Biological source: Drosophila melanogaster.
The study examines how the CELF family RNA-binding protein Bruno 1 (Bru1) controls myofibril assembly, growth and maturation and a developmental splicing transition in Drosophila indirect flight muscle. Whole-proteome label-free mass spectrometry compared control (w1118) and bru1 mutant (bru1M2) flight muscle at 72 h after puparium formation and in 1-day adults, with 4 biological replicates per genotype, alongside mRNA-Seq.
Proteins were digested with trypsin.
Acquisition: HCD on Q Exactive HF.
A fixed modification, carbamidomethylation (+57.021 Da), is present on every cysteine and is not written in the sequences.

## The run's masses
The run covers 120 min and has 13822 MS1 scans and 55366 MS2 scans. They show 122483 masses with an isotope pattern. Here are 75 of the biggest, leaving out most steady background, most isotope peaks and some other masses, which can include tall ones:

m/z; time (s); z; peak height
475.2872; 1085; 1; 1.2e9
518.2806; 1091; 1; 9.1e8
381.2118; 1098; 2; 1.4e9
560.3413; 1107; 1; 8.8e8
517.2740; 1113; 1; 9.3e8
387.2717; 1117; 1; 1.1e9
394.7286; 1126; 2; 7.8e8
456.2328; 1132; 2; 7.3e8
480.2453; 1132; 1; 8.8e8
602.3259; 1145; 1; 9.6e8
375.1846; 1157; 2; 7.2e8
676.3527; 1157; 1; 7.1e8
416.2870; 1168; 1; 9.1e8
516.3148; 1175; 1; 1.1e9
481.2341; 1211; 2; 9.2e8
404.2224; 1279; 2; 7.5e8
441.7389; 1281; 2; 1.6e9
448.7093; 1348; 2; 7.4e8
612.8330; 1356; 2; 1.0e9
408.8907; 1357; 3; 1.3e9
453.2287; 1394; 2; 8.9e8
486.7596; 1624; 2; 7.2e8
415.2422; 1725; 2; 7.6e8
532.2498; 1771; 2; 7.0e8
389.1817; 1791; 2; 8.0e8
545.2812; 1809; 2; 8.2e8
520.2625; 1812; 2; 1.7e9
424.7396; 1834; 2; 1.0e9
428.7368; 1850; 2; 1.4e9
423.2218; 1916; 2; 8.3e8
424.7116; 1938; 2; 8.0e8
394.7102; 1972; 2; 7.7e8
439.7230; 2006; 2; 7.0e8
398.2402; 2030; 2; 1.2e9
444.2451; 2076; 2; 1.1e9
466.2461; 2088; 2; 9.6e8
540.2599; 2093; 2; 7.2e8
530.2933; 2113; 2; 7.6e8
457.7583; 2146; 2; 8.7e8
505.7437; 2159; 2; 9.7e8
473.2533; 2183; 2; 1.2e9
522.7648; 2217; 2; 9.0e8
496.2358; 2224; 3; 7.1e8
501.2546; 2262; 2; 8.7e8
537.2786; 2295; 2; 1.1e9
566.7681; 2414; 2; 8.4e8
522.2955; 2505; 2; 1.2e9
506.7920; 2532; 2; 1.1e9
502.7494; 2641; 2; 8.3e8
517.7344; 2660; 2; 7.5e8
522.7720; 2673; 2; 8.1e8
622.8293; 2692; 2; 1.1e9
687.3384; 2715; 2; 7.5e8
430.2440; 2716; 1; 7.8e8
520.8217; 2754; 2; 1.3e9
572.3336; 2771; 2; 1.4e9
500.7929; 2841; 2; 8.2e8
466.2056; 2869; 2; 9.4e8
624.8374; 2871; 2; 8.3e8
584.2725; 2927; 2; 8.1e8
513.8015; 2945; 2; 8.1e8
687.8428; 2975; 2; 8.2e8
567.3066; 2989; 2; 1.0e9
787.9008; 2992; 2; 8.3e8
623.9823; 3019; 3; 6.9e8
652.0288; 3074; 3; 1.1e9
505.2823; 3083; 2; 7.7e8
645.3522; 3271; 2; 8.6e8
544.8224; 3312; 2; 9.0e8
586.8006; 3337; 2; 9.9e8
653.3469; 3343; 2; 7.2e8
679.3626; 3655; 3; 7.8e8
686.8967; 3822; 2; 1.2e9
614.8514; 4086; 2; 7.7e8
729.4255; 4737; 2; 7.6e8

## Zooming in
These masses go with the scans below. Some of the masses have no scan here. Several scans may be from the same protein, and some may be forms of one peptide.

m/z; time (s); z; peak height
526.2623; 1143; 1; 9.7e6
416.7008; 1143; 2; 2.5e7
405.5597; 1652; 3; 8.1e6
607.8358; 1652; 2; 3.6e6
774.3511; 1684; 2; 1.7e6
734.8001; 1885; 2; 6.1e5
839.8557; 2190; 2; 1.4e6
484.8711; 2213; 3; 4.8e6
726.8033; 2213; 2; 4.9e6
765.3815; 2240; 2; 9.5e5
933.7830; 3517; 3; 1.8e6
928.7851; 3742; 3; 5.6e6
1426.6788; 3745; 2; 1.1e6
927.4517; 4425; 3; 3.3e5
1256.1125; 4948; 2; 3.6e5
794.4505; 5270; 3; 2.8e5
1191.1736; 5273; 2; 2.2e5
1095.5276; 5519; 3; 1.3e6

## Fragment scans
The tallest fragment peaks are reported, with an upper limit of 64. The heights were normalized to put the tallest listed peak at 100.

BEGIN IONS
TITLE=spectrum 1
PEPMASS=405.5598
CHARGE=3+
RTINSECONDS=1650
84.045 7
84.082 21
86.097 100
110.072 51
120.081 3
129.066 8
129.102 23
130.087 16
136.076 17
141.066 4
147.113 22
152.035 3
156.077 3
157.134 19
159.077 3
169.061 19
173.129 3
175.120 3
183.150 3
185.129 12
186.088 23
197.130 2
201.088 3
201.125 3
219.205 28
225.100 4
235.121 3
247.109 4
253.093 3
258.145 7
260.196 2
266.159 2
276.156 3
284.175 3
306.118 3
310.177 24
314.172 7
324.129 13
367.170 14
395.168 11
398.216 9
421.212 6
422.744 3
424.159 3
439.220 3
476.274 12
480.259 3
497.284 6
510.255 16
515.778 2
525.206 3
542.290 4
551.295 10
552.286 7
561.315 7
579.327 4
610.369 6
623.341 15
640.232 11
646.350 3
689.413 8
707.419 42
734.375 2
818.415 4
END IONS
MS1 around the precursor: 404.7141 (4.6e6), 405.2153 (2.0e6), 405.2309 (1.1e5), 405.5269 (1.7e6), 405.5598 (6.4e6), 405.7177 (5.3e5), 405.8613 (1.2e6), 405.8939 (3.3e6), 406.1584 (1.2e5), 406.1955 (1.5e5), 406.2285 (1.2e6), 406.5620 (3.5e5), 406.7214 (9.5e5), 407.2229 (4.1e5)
Identified fragments: 147.113 y1; 284.175 y2; 398.216 y4; 497.284 y5; 610.369 y6; 707.419 y7; 422.744 y8++; 480.259 y9++; 515.778 y10++; 551.295 y11++; 185.129 b2; 129.102 y1-H2O; 130.087 y1-NH3; 542.290 y11-H2O++; 157.134 a2; 225.100 internal DH-CO; 235.121 internal HP; 253.093 internal DH; 324.129 internal ADH; 395.168 internal AADH; 561.315 internal PLVGGH; 84.082 K-NH3 immonium; 86.097 L/I immonium; 110.072 H immonium
Possible sequences:
1. IAADHPLVGGHK - confident, 99%
Source protein: Coronin (coro, A0A0B4KEJ7)

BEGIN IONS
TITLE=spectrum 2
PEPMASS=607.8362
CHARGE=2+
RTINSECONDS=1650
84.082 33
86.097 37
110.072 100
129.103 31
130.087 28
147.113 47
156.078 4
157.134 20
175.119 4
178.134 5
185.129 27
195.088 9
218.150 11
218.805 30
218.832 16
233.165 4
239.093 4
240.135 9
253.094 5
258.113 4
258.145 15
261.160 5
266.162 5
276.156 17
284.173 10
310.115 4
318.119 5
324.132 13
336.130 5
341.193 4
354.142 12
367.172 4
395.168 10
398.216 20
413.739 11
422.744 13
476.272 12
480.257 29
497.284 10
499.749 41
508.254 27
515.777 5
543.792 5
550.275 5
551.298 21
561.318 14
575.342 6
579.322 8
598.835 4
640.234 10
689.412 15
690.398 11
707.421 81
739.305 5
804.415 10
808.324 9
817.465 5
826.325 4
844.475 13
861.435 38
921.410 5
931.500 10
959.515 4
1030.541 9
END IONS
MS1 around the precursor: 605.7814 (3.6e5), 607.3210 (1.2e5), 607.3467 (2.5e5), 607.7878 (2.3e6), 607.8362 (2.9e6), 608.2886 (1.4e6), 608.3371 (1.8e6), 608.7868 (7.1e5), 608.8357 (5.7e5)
The same neutral mass as scan 1, at another charge and at about the same time. Recurring here: scan 1's y2, y4, y5, y7, y8++, y9++, y10++ and y11++.
Identified fragments: 147.113 y1; 284.173 y2; 341.193 y3; 398.216 y4; 497.284 y5; 707.421 y7; 844.475 y8; 422.744 y8++; 959.515 y9; 480.257 y9++; 1030.541 y10; 515.777 y10++; 551.298 y11++; 185.129 b2; 508.254 b5; 817.465 b8; 931.500 b10; 129.103 y1-H2O; 130.087 y1-NH3; 266.162 y2-H2O; 690.398 y7-NH3; 157.134 a2; 598.835 prec-H2O++; 195.088 internal GH; 253.094 internal DH; 324.132 internal ADH; 395.168 internal AADH; 561.318 internal PLVGGH; 84.082 K-NH3 immonium; 86.097 L/I immonium; 110.072 H immonium
Possible sequences:
1. IAADHPLVGGHK - confident, 99%
Source protein: Coronin (coro, A0A0B4KEJ7)
Likely co-fragmented peptide: DTHGNDVSLEK [z=2] - 276.156 y2; 354.142 b3; 476.272 y4; 575.342 y5; 640.234 b6; 739.305 b7; 804.415 y7; 861.435 y8

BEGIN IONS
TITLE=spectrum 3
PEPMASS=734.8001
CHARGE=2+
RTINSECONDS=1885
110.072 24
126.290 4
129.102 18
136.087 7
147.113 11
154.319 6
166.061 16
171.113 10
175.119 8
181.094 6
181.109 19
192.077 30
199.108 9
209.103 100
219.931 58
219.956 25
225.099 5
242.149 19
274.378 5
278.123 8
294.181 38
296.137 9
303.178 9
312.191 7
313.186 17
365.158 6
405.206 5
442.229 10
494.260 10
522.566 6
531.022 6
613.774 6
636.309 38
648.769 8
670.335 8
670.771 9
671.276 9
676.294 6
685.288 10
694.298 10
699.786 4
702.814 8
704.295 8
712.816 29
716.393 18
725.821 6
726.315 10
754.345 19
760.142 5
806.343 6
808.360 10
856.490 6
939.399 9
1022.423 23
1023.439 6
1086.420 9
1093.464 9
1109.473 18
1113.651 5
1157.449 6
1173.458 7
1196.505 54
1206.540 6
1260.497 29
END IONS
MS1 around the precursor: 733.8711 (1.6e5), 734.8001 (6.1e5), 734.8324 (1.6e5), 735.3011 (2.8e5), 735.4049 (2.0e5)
Identified fragments: 175.119 y1; 303.178 y2; 636.309 y5; 808.360 y7; 939.399 y8; 1173.458 y10; 1260.497 y11; 209.103 b2; 296.137 b3; 1109.473 y10-CH4SO; 1196.505 y11-CH4SO; 278.123 b3-H2O; 365.158 b4-H2O; 181.109 a2; 110.072 H immonium
Possible sequences:
1. AHSSM[Oxidation]MGDGFEQR - probable, 90%
2. AHSSMM[Oxidation]GDGFEQR - unlikely, 5%
Too few site-determining ions to place the modification firmly.
Source protein: Phosphoglycerate kinase (Pgk, Q01604)

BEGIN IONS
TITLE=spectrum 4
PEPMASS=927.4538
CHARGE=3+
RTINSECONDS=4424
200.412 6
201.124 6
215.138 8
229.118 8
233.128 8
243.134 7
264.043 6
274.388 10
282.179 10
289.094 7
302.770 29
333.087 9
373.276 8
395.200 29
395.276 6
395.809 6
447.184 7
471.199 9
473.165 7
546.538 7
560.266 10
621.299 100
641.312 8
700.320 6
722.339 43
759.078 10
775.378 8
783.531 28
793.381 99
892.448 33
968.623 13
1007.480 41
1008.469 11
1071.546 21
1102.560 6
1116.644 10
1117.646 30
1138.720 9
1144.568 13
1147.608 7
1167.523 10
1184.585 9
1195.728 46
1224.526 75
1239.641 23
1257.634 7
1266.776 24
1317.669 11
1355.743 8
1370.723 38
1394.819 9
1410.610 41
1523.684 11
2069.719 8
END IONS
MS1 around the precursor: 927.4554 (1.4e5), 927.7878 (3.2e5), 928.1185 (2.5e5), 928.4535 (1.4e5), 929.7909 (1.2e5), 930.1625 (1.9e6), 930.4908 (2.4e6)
Identified fragments: 395.200 y3; 621.299 y5; 722.339 y6; 793.381 y7; 892.448 y8; 1007.480 y9; 1167.523 y10; 1224.526 y11; 1410.610 y12; 1523.684 y13; 1144.568 b10; 1257.634 b11; 1370.723 b12; 775.378 y7-H2O; 282.179 b3-H2O; 560.266 b5-H2O; 1239.641 b11-H2O; 1184.585 b21-H2O++; 201.124 internal ID-CO; 215.138 internal TL; 229.118 internal ID; 333.087 internal GCD; 447.184 internal PEGY
Possible sequences:
1. SVIDYINTHTLLWGCDVATPEGYR - probable, 90%
Source protein: Fas-associated factor (Faf2, O77047)

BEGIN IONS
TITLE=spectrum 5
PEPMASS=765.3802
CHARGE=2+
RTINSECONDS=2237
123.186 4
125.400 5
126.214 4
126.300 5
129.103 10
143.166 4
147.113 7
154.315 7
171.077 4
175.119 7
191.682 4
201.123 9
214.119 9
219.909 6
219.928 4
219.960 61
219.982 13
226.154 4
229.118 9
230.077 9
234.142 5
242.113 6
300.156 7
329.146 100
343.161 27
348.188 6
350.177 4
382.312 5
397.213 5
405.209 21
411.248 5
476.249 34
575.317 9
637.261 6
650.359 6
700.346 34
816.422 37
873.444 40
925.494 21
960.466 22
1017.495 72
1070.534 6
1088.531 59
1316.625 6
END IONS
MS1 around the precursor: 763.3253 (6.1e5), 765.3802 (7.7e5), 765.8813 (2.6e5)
Identified fragments: 147.113 y1; 234.142 y2; 348.188 y3; 405.209 y4; 476.249 y5; 575.317 y6; 816.422 y9; 873.444 y10; 960.466 y11; 1017.495 y12; 1088.531 y13; 214.119 b2; 329.146 b3; 129.103 y1-H2O; 1070.534 y13-H2O; 201.123 internal DL-CO; 229.118 internal DL; 230.077 internal ND; 242.113 internal SGP; 300.156 internal DLA; 343.161 internal NDL
Possible sequences:
1. VNDLAGSGPGSVAGNSK - confident, 99%
Source protein: Uncharacterized protein, isoform C (Rer1, A0A140SRF8)

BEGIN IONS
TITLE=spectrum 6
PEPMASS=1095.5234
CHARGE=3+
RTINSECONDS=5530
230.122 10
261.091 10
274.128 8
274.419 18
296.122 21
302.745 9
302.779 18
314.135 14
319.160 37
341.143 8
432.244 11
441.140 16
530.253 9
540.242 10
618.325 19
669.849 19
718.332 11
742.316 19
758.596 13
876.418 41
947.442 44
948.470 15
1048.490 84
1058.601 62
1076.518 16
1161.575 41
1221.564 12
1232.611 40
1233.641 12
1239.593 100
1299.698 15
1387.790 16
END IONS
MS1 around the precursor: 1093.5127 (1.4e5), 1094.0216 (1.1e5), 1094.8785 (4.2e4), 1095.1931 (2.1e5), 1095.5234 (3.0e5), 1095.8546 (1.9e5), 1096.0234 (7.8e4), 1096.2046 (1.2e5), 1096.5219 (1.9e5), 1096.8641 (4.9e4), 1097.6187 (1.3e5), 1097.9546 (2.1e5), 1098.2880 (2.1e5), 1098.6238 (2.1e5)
Identified fragments: 319.160 y3; 432.244 y4; 618.325 y5; 876.418 y7; 947.442 y8; 1048.490 y9; 1161.575 y10; 1232.611 y11; 1076.518 b9; 1239.593 b10; 314.135 b3-NH3; 530.253 b9-NH3++; 1221.564 b10-H2O
Possible sequences:
1. KSDLFQEDLYPDTLAEDAAITAEEWIDGK picked at isotope +1 - probable, 90%
Source protein: Coronin (coro, A0A0B4KEJ7)

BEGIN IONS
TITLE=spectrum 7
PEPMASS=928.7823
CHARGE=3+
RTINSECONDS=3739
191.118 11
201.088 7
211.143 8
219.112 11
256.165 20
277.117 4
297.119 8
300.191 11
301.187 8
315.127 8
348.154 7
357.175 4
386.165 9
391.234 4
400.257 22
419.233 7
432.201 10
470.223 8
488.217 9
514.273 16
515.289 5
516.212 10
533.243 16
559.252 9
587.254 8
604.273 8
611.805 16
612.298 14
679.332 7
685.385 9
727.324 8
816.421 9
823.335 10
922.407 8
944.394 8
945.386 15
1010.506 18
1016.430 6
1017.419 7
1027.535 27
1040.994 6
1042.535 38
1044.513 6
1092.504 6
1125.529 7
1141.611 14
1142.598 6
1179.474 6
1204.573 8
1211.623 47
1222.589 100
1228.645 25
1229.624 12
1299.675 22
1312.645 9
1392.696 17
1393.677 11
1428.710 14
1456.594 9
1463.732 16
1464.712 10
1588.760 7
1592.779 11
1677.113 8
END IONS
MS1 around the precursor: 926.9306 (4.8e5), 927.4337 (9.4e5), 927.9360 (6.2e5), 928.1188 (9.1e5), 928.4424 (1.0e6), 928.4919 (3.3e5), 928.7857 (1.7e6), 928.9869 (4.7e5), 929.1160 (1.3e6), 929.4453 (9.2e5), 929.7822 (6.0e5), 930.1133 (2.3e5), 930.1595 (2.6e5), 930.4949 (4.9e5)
Identified fragments: 301.187 y3; 400.257 y4; 515.289 y5; 685.385 y7; 816.421 y8; 1010.506 y10; 1125.529 y11; 1222.589 y12; 611.805 y12++; 1392.696 y14; 1463.732 y15; 1592.779 y16; 219.112 b2; 348.154 b3; 533.243 b5; 604.273 b6; 1204.573 y12-H2O; 516.212 b5-NH3; 587.254 b6-NH3; 191.118 a2; 297.119 internal AEN-H2O; 315.127 internal AEN; 357.175 internal VEAG; 386.165 internal AENA
Possible sequences:
1. FAENAAVSEATVEAGIPDGHMGLDVGPK picked at isotope +2 - confident, 98%
Source protein: Phosphoglycerate kinase (Pgk, Q01604)

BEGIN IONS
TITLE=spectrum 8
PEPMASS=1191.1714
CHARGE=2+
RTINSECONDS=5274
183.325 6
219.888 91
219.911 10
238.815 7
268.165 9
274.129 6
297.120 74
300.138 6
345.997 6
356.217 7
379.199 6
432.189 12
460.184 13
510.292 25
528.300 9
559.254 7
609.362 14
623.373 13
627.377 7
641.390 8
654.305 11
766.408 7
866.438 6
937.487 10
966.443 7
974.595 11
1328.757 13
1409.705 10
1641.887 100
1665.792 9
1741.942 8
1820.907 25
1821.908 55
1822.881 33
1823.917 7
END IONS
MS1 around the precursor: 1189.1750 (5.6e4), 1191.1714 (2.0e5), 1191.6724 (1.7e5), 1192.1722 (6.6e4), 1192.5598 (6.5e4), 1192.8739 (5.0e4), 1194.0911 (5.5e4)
Identified fragments: 974.595 y10; 1328.757 y14; 1641.887 y17; 356.217 b3; 528.300 b5; 641.390 b6; 510.292 b5-H2O; 623.373 b6-H2O
Possible sequences:
1. IELATLVPSEPAADAVGAIAVVFK - probable, 90%
Source protein: Fas-associated factor (Faf2, O77047)

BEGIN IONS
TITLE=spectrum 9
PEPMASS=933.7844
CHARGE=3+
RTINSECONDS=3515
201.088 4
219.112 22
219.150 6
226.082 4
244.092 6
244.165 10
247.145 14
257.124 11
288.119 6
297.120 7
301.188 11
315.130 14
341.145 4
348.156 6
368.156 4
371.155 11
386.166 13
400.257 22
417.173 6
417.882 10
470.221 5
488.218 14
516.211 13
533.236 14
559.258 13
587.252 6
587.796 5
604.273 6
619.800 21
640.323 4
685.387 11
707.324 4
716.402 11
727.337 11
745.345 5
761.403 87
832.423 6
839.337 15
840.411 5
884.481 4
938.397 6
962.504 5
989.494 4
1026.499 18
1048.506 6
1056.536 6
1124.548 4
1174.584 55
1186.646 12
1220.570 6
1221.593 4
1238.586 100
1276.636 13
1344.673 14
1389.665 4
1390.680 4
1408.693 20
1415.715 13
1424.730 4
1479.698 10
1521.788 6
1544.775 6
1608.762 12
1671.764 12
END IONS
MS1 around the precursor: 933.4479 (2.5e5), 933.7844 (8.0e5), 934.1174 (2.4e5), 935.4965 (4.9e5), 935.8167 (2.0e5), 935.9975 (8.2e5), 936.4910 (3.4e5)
Identified fragments: 244.165 y2; 301.188 y3; 400.257 y4; 685.387 y7; 832.423 y8; 1026.499 y10; 1238.586 y12; 619.800 y12++; 1408.693 y14; 1608.762 y16; 1048.506 y21++; 219.112 b2; 348.156 b3; 533.236 b5; 604.273 b6; 962.504 y10-CH4SO; 1174.584 y12-CH4SO; 1220.570 y12-H2O; 587.796 y12-CH4SO++; 1390.680 y14-H2O; 1544.775 y16-CH4SO; 1124.548 y23-H2O++; 516.211 b5-NH3; 587.252 b6-NH3; 201.088 internal AE; 226.082 internal EN-H2O; 244.092 internal EN; 257.124 internal NAA; 288.119 internal SEA; 297.120 internal AEN-H2O; 315.130 internal AEN; 386.166 internal AENA
Possible sequences:
1. FAENAAVSEATVEAGIPDGHM[Oxidation]GLDVGPK picked at isotope +1 - confident, 99%
Source protein: Phosphoglycerate kinase (Pgk, Q01604)

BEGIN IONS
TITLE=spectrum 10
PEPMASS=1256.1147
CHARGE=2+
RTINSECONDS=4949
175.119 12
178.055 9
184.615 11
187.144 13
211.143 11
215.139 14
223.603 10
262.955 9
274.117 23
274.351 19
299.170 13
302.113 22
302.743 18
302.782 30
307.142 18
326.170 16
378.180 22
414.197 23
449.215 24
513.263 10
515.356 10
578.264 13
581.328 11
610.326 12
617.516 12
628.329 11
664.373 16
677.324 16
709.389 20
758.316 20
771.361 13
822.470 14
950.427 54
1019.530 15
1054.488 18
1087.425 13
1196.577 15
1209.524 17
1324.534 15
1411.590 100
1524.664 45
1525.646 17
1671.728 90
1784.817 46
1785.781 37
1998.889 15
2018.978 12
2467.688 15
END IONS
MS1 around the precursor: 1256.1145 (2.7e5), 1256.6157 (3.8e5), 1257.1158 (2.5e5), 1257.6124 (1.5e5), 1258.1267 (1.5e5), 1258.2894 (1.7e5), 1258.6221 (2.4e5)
Identified fragments: 307.142 y2; 378.180 y3; 449.215 y4; 578.264 y5; 677.324 y6; 950.427 y9; 1209.524 y11; 1324.534 y12; 1411.590 y13; 1524.664 y14; 1671.728 y15; 1784.817 y16; 1998.889 y18; 215.139 b2; 628.329 b6; 1196.577 y22-H2O++; 610.326 b6-H2O; 709.389 b7-H2O; 822.470 b8-H2O; 187.144 a2; 299.170 internal LGQ; 414.197 internal LGQD
Possible sequences:
1. TLLGQDVIFLSDCVGSEVEAACK - confident, 99%
Source protein: Phosphoglycerate kinase (Pgk, Q01604)

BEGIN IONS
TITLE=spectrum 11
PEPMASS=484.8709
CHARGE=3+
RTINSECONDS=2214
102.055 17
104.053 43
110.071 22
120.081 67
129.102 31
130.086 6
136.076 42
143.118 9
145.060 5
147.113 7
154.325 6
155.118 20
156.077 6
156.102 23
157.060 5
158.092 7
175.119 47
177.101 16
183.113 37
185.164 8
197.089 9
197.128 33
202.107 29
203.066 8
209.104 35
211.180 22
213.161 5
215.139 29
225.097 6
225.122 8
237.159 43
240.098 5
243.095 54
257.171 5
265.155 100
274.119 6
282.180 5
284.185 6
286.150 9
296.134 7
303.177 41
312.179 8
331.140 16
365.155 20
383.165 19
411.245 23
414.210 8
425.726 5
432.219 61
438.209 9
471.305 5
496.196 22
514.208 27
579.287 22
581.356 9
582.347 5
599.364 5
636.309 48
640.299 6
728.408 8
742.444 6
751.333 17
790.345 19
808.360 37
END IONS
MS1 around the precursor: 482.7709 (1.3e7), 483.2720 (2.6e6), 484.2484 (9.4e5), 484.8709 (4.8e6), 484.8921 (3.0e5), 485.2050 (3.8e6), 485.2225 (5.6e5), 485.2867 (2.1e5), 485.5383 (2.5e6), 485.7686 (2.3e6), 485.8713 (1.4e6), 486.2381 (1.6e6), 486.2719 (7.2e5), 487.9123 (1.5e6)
Relative to scan 3, this peptide measures about 15.99 Da lighter. Recurring here: scan 3's b2, b3, y1, y2, y5 and y7.
Identified fragments: 175.119 y1; 303.177 y2; 432.219 y3; 579.287 y4; 636.309 y5; 751.333 y6; 808.360 y7; 209.104 b2; 296.134 b3; 383.165 b4; 514.208 b5; 158.092 y1-NH3; 286.150 y2-NH3; 414.210 y3-H2O; 790.345 y7-H2O; 365.155 b4-H2O; 496.196 b5-H2O; 225.097 internal HS; 102.055 E immonium; 104.053 M immonium; 110.071 H immonium; 120.081 F immonium
Possible sequences:
1. AHSSMMGDGFEQR - confident, 99%
Source protein: Phosphoglycerate kinase (Pgk, Q01604)

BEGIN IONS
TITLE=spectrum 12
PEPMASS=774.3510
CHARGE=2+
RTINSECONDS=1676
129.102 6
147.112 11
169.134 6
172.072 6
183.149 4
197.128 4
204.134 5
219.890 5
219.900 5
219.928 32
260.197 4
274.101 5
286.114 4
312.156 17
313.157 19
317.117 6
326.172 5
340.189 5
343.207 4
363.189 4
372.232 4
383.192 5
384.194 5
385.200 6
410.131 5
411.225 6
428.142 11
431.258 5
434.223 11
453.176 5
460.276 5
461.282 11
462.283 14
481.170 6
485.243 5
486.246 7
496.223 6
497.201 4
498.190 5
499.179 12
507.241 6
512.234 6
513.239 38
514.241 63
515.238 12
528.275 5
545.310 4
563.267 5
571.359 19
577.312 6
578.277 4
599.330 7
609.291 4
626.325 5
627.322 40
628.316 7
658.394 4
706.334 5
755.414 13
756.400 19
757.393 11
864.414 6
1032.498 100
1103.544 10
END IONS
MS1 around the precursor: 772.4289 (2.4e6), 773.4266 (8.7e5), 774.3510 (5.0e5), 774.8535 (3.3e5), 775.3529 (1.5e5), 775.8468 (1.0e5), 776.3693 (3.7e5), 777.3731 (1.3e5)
Identified fragments: 147.112 y1; 204.134 y2; 507.241 y5; 578.277 y6; 706.334 y8; 864.414 y10; 1032.498 y12; 1103.544 y13; 172.072 b2; 129.102 y1-H2O; 428.142 b5-NH3; 498.190 b6-H2O; 499.179 b6-NH3; 274.101 internal SDA
Possible sequences:
1. NGSDAAPASAGAATSDGK - confident, 99%
Source protein: Coronin (coro, A0A0B4KEJ7)

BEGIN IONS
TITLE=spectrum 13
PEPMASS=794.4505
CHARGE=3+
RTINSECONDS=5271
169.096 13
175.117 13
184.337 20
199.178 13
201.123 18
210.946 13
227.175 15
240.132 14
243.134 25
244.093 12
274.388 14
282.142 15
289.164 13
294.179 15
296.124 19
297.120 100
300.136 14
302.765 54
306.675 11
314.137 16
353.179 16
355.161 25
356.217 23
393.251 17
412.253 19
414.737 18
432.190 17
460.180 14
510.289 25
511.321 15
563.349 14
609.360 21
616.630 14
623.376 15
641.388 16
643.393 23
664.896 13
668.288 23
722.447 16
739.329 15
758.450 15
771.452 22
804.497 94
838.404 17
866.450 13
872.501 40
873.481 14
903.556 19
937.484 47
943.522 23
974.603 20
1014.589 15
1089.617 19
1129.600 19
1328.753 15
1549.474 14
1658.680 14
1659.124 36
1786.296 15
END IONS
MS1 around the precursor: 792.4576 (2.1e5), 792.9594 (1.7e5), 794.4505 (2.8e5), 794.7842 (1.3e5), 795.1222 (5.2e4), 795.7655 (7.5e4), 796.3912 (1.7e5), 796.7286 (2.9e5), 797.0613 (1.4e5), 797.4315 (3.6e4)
The same neutral mass as scan 8, in a different charge state and at about the same time. The peaks in common include scan 8's b3, b6, y10 and y14.
Identified fragments: 294.179 y2; 393.251 y3; 563.349 y5; 804.497 y8; 903.556 y9; 974.603 y10; 1089.617 y11; 1328.753 y14; 243.134 b2; 356.217 b3; 641.388 b6; 510.289 b5-H2O; 623.376 b6-H2O; 722.447 b7-H2O; 240.132 internal PAA; 355.161 internal PAAD
Possible sequences:
1. IELATLVPSEPAADAVGAIAVVFK - probable, 90%
Source protein: Fas-associated factor (Faf2, O77047)

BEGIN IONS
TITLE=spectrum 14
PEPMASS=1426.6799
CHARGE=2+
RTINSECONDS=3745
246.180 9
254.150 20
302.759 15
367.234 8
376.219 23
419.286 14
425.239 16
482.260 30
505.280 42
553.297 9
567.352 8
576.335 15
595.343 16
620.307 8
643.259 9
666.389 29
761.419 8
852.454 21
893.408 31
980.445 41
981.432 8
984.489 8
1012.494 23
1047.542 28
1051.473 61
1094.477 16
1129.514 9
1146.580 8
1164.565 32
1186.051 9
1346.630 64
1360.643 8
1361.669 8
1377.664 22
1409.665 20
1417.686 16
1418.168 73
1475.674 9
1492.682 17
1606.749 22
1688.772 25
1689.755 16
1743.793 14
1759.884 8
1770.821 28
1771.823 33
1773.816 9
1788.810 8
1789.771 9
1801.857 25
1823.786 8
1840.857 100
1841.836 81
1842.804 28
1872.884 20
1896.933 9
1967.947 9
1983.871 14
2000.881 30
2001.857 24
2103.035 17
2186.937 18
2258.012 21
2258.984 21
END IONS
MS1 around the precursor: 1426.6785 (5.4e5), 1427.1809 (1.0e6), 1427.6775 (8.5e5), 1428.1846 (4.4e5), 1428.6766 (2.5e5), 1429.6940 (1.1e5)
Identified fragments: 246.180 y2; 505.280 y4; 620.307 y5; 893.408 y8; 980.445 y9; 1051.473 y10; 1164.565 y11; 1377.664 y13; 1492.682 y14; 1606.749 y15; 1743.793 y16; 1840.857 y17; 2000.881 y18; 2186.937 y19; 2258.012 y20; 1129.514 y20++; 1186.051 y21++; 254.150 b3; 367.234 b4; 482.260 b5; 595.343 b6; 666.389 b7; 852.454 b8; 1012.494 b9; 1360.643 b12; 1475.674 b13; 1688.772 b15; 1801.857 b16; 1872.884 b17; 1983.871 y18-NH3; 567.352 a6; 1417.686 prec-H2O++; 1418.168 prec-NH3++; 425.239 internal PVLD
Possible sequences:
1. GPVLDIAWCPHNDNVIASGSEDCVVK - probable, 90%
Source protein: Coronin (coro, A0A0B4KEJ7)

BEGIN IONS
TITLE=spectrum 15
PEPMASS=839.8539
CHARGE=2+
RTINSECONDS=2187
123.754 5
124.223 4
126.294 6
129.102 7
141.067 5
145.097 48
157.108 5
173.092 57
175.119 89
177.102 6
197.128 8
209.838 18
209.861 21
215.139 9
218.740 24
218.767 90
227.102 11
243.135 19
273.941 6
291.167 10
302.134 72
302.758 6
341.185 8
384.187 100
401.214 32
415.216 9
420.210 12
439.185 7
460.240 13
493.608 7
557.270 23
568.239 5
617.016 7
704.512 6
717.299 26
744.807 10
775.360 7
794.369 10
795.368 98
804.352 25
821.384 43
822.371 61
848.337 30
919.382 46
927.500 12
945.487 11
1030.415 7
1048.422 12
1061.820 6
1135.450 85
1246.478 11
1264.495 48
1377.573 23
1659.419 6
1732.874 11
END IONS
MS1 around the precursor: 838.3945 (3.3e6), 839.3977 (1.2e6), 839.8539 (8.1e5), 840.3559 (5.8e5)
Identified fragments: 291.167 y3; 420.210 y4; 557.270 y5; 717.299 y6; 848.337 y7; 919.382 y8; 1048.422 y9; 1135.450 y10; 568.239 y10++; 1264.495 y11; 1377.573 y12; 173.092 b2; 302.134 b3; 415.216 b4; 129.102 y1-H2O; 1030.415 y9-H2O; 1246.478 y11-H2O; 744.807 y13-H2O++; 145.097 a2
Possible sequences:
1. TAELESEAMCHEGSK - confident, 99%
Source protein: Coronin (coro, A0A0B4KEJ7)

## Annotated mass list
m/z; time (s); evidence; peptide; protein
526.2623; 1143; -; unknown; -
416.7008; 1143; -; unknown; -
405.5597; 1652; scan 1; IAADHPLVGGHK; coro
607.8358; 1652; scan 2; IAADHPLVGGHK; coro
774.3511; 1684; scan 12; NGSDAAPASAGAATSDGK; coro
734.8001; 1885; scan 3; AHSSM[Oxidation]MGDGFEQR (site uncertain); Pgk
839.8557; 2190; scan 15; TAELESEAMCHEGSK; coro
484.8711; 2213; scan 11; AHSSMMGDGFEQR; Pgk
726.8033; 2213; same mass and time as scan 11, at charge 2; AHSSMMGDGFEQR; Pgk
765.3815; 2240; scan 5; VNDLAGSGPGSVAGNSK; Rer1
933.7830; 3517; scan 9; FAENAAVSEATVEAGIPDGHM[Oxidation]GLDVGPK picked at isotope +1; Pgk
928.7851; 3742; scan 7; FAENAAVSEATVEAGIPDGHMGLDVGPK picked at isotope +2; Pgk
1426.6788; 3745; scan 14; GPVLDIAWCPHNDNVIASGSEDCVVK; coro
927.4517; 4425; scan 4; SVIDYINTHTLLWGCDVATPEGYR; Faf2
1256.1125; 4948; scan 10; TLLGQDVIFLSDCVGSEVEAACK; Pgk
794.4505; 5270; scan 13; IELATLVPSEPAADAVGAIAVVFK; Faf2
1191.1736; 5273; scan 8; IELATLVPSEPAADAVGAIAVVFK; Faf2
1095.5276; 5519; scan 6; KSDLFQEDLYPDTLAEDAAITAEEWIDGK picked at isotope +1; coro

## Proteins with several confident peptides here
- Scans 1, 2, 6, 12, 14 and 15: 5 peptides of Coronin (coro, A0A0B4KEJ7). These scans cover residues 70-107, 205-219, 353-381 and 498-515 of its 535 residues.
- Scans 3, 7, 9, 10 and 11: 3 peptides of Phosphoglycerate kinase (Pgk, Q01604). These scans cover residues 85-107, 170-182 and 290-317 of its 415 residues.
- Scans 4, 8 and 13: 2 peptides of Fas-associated factor (Faf2, O77047). These scans cover residues 208-231 and 355-378 of its 464 residues.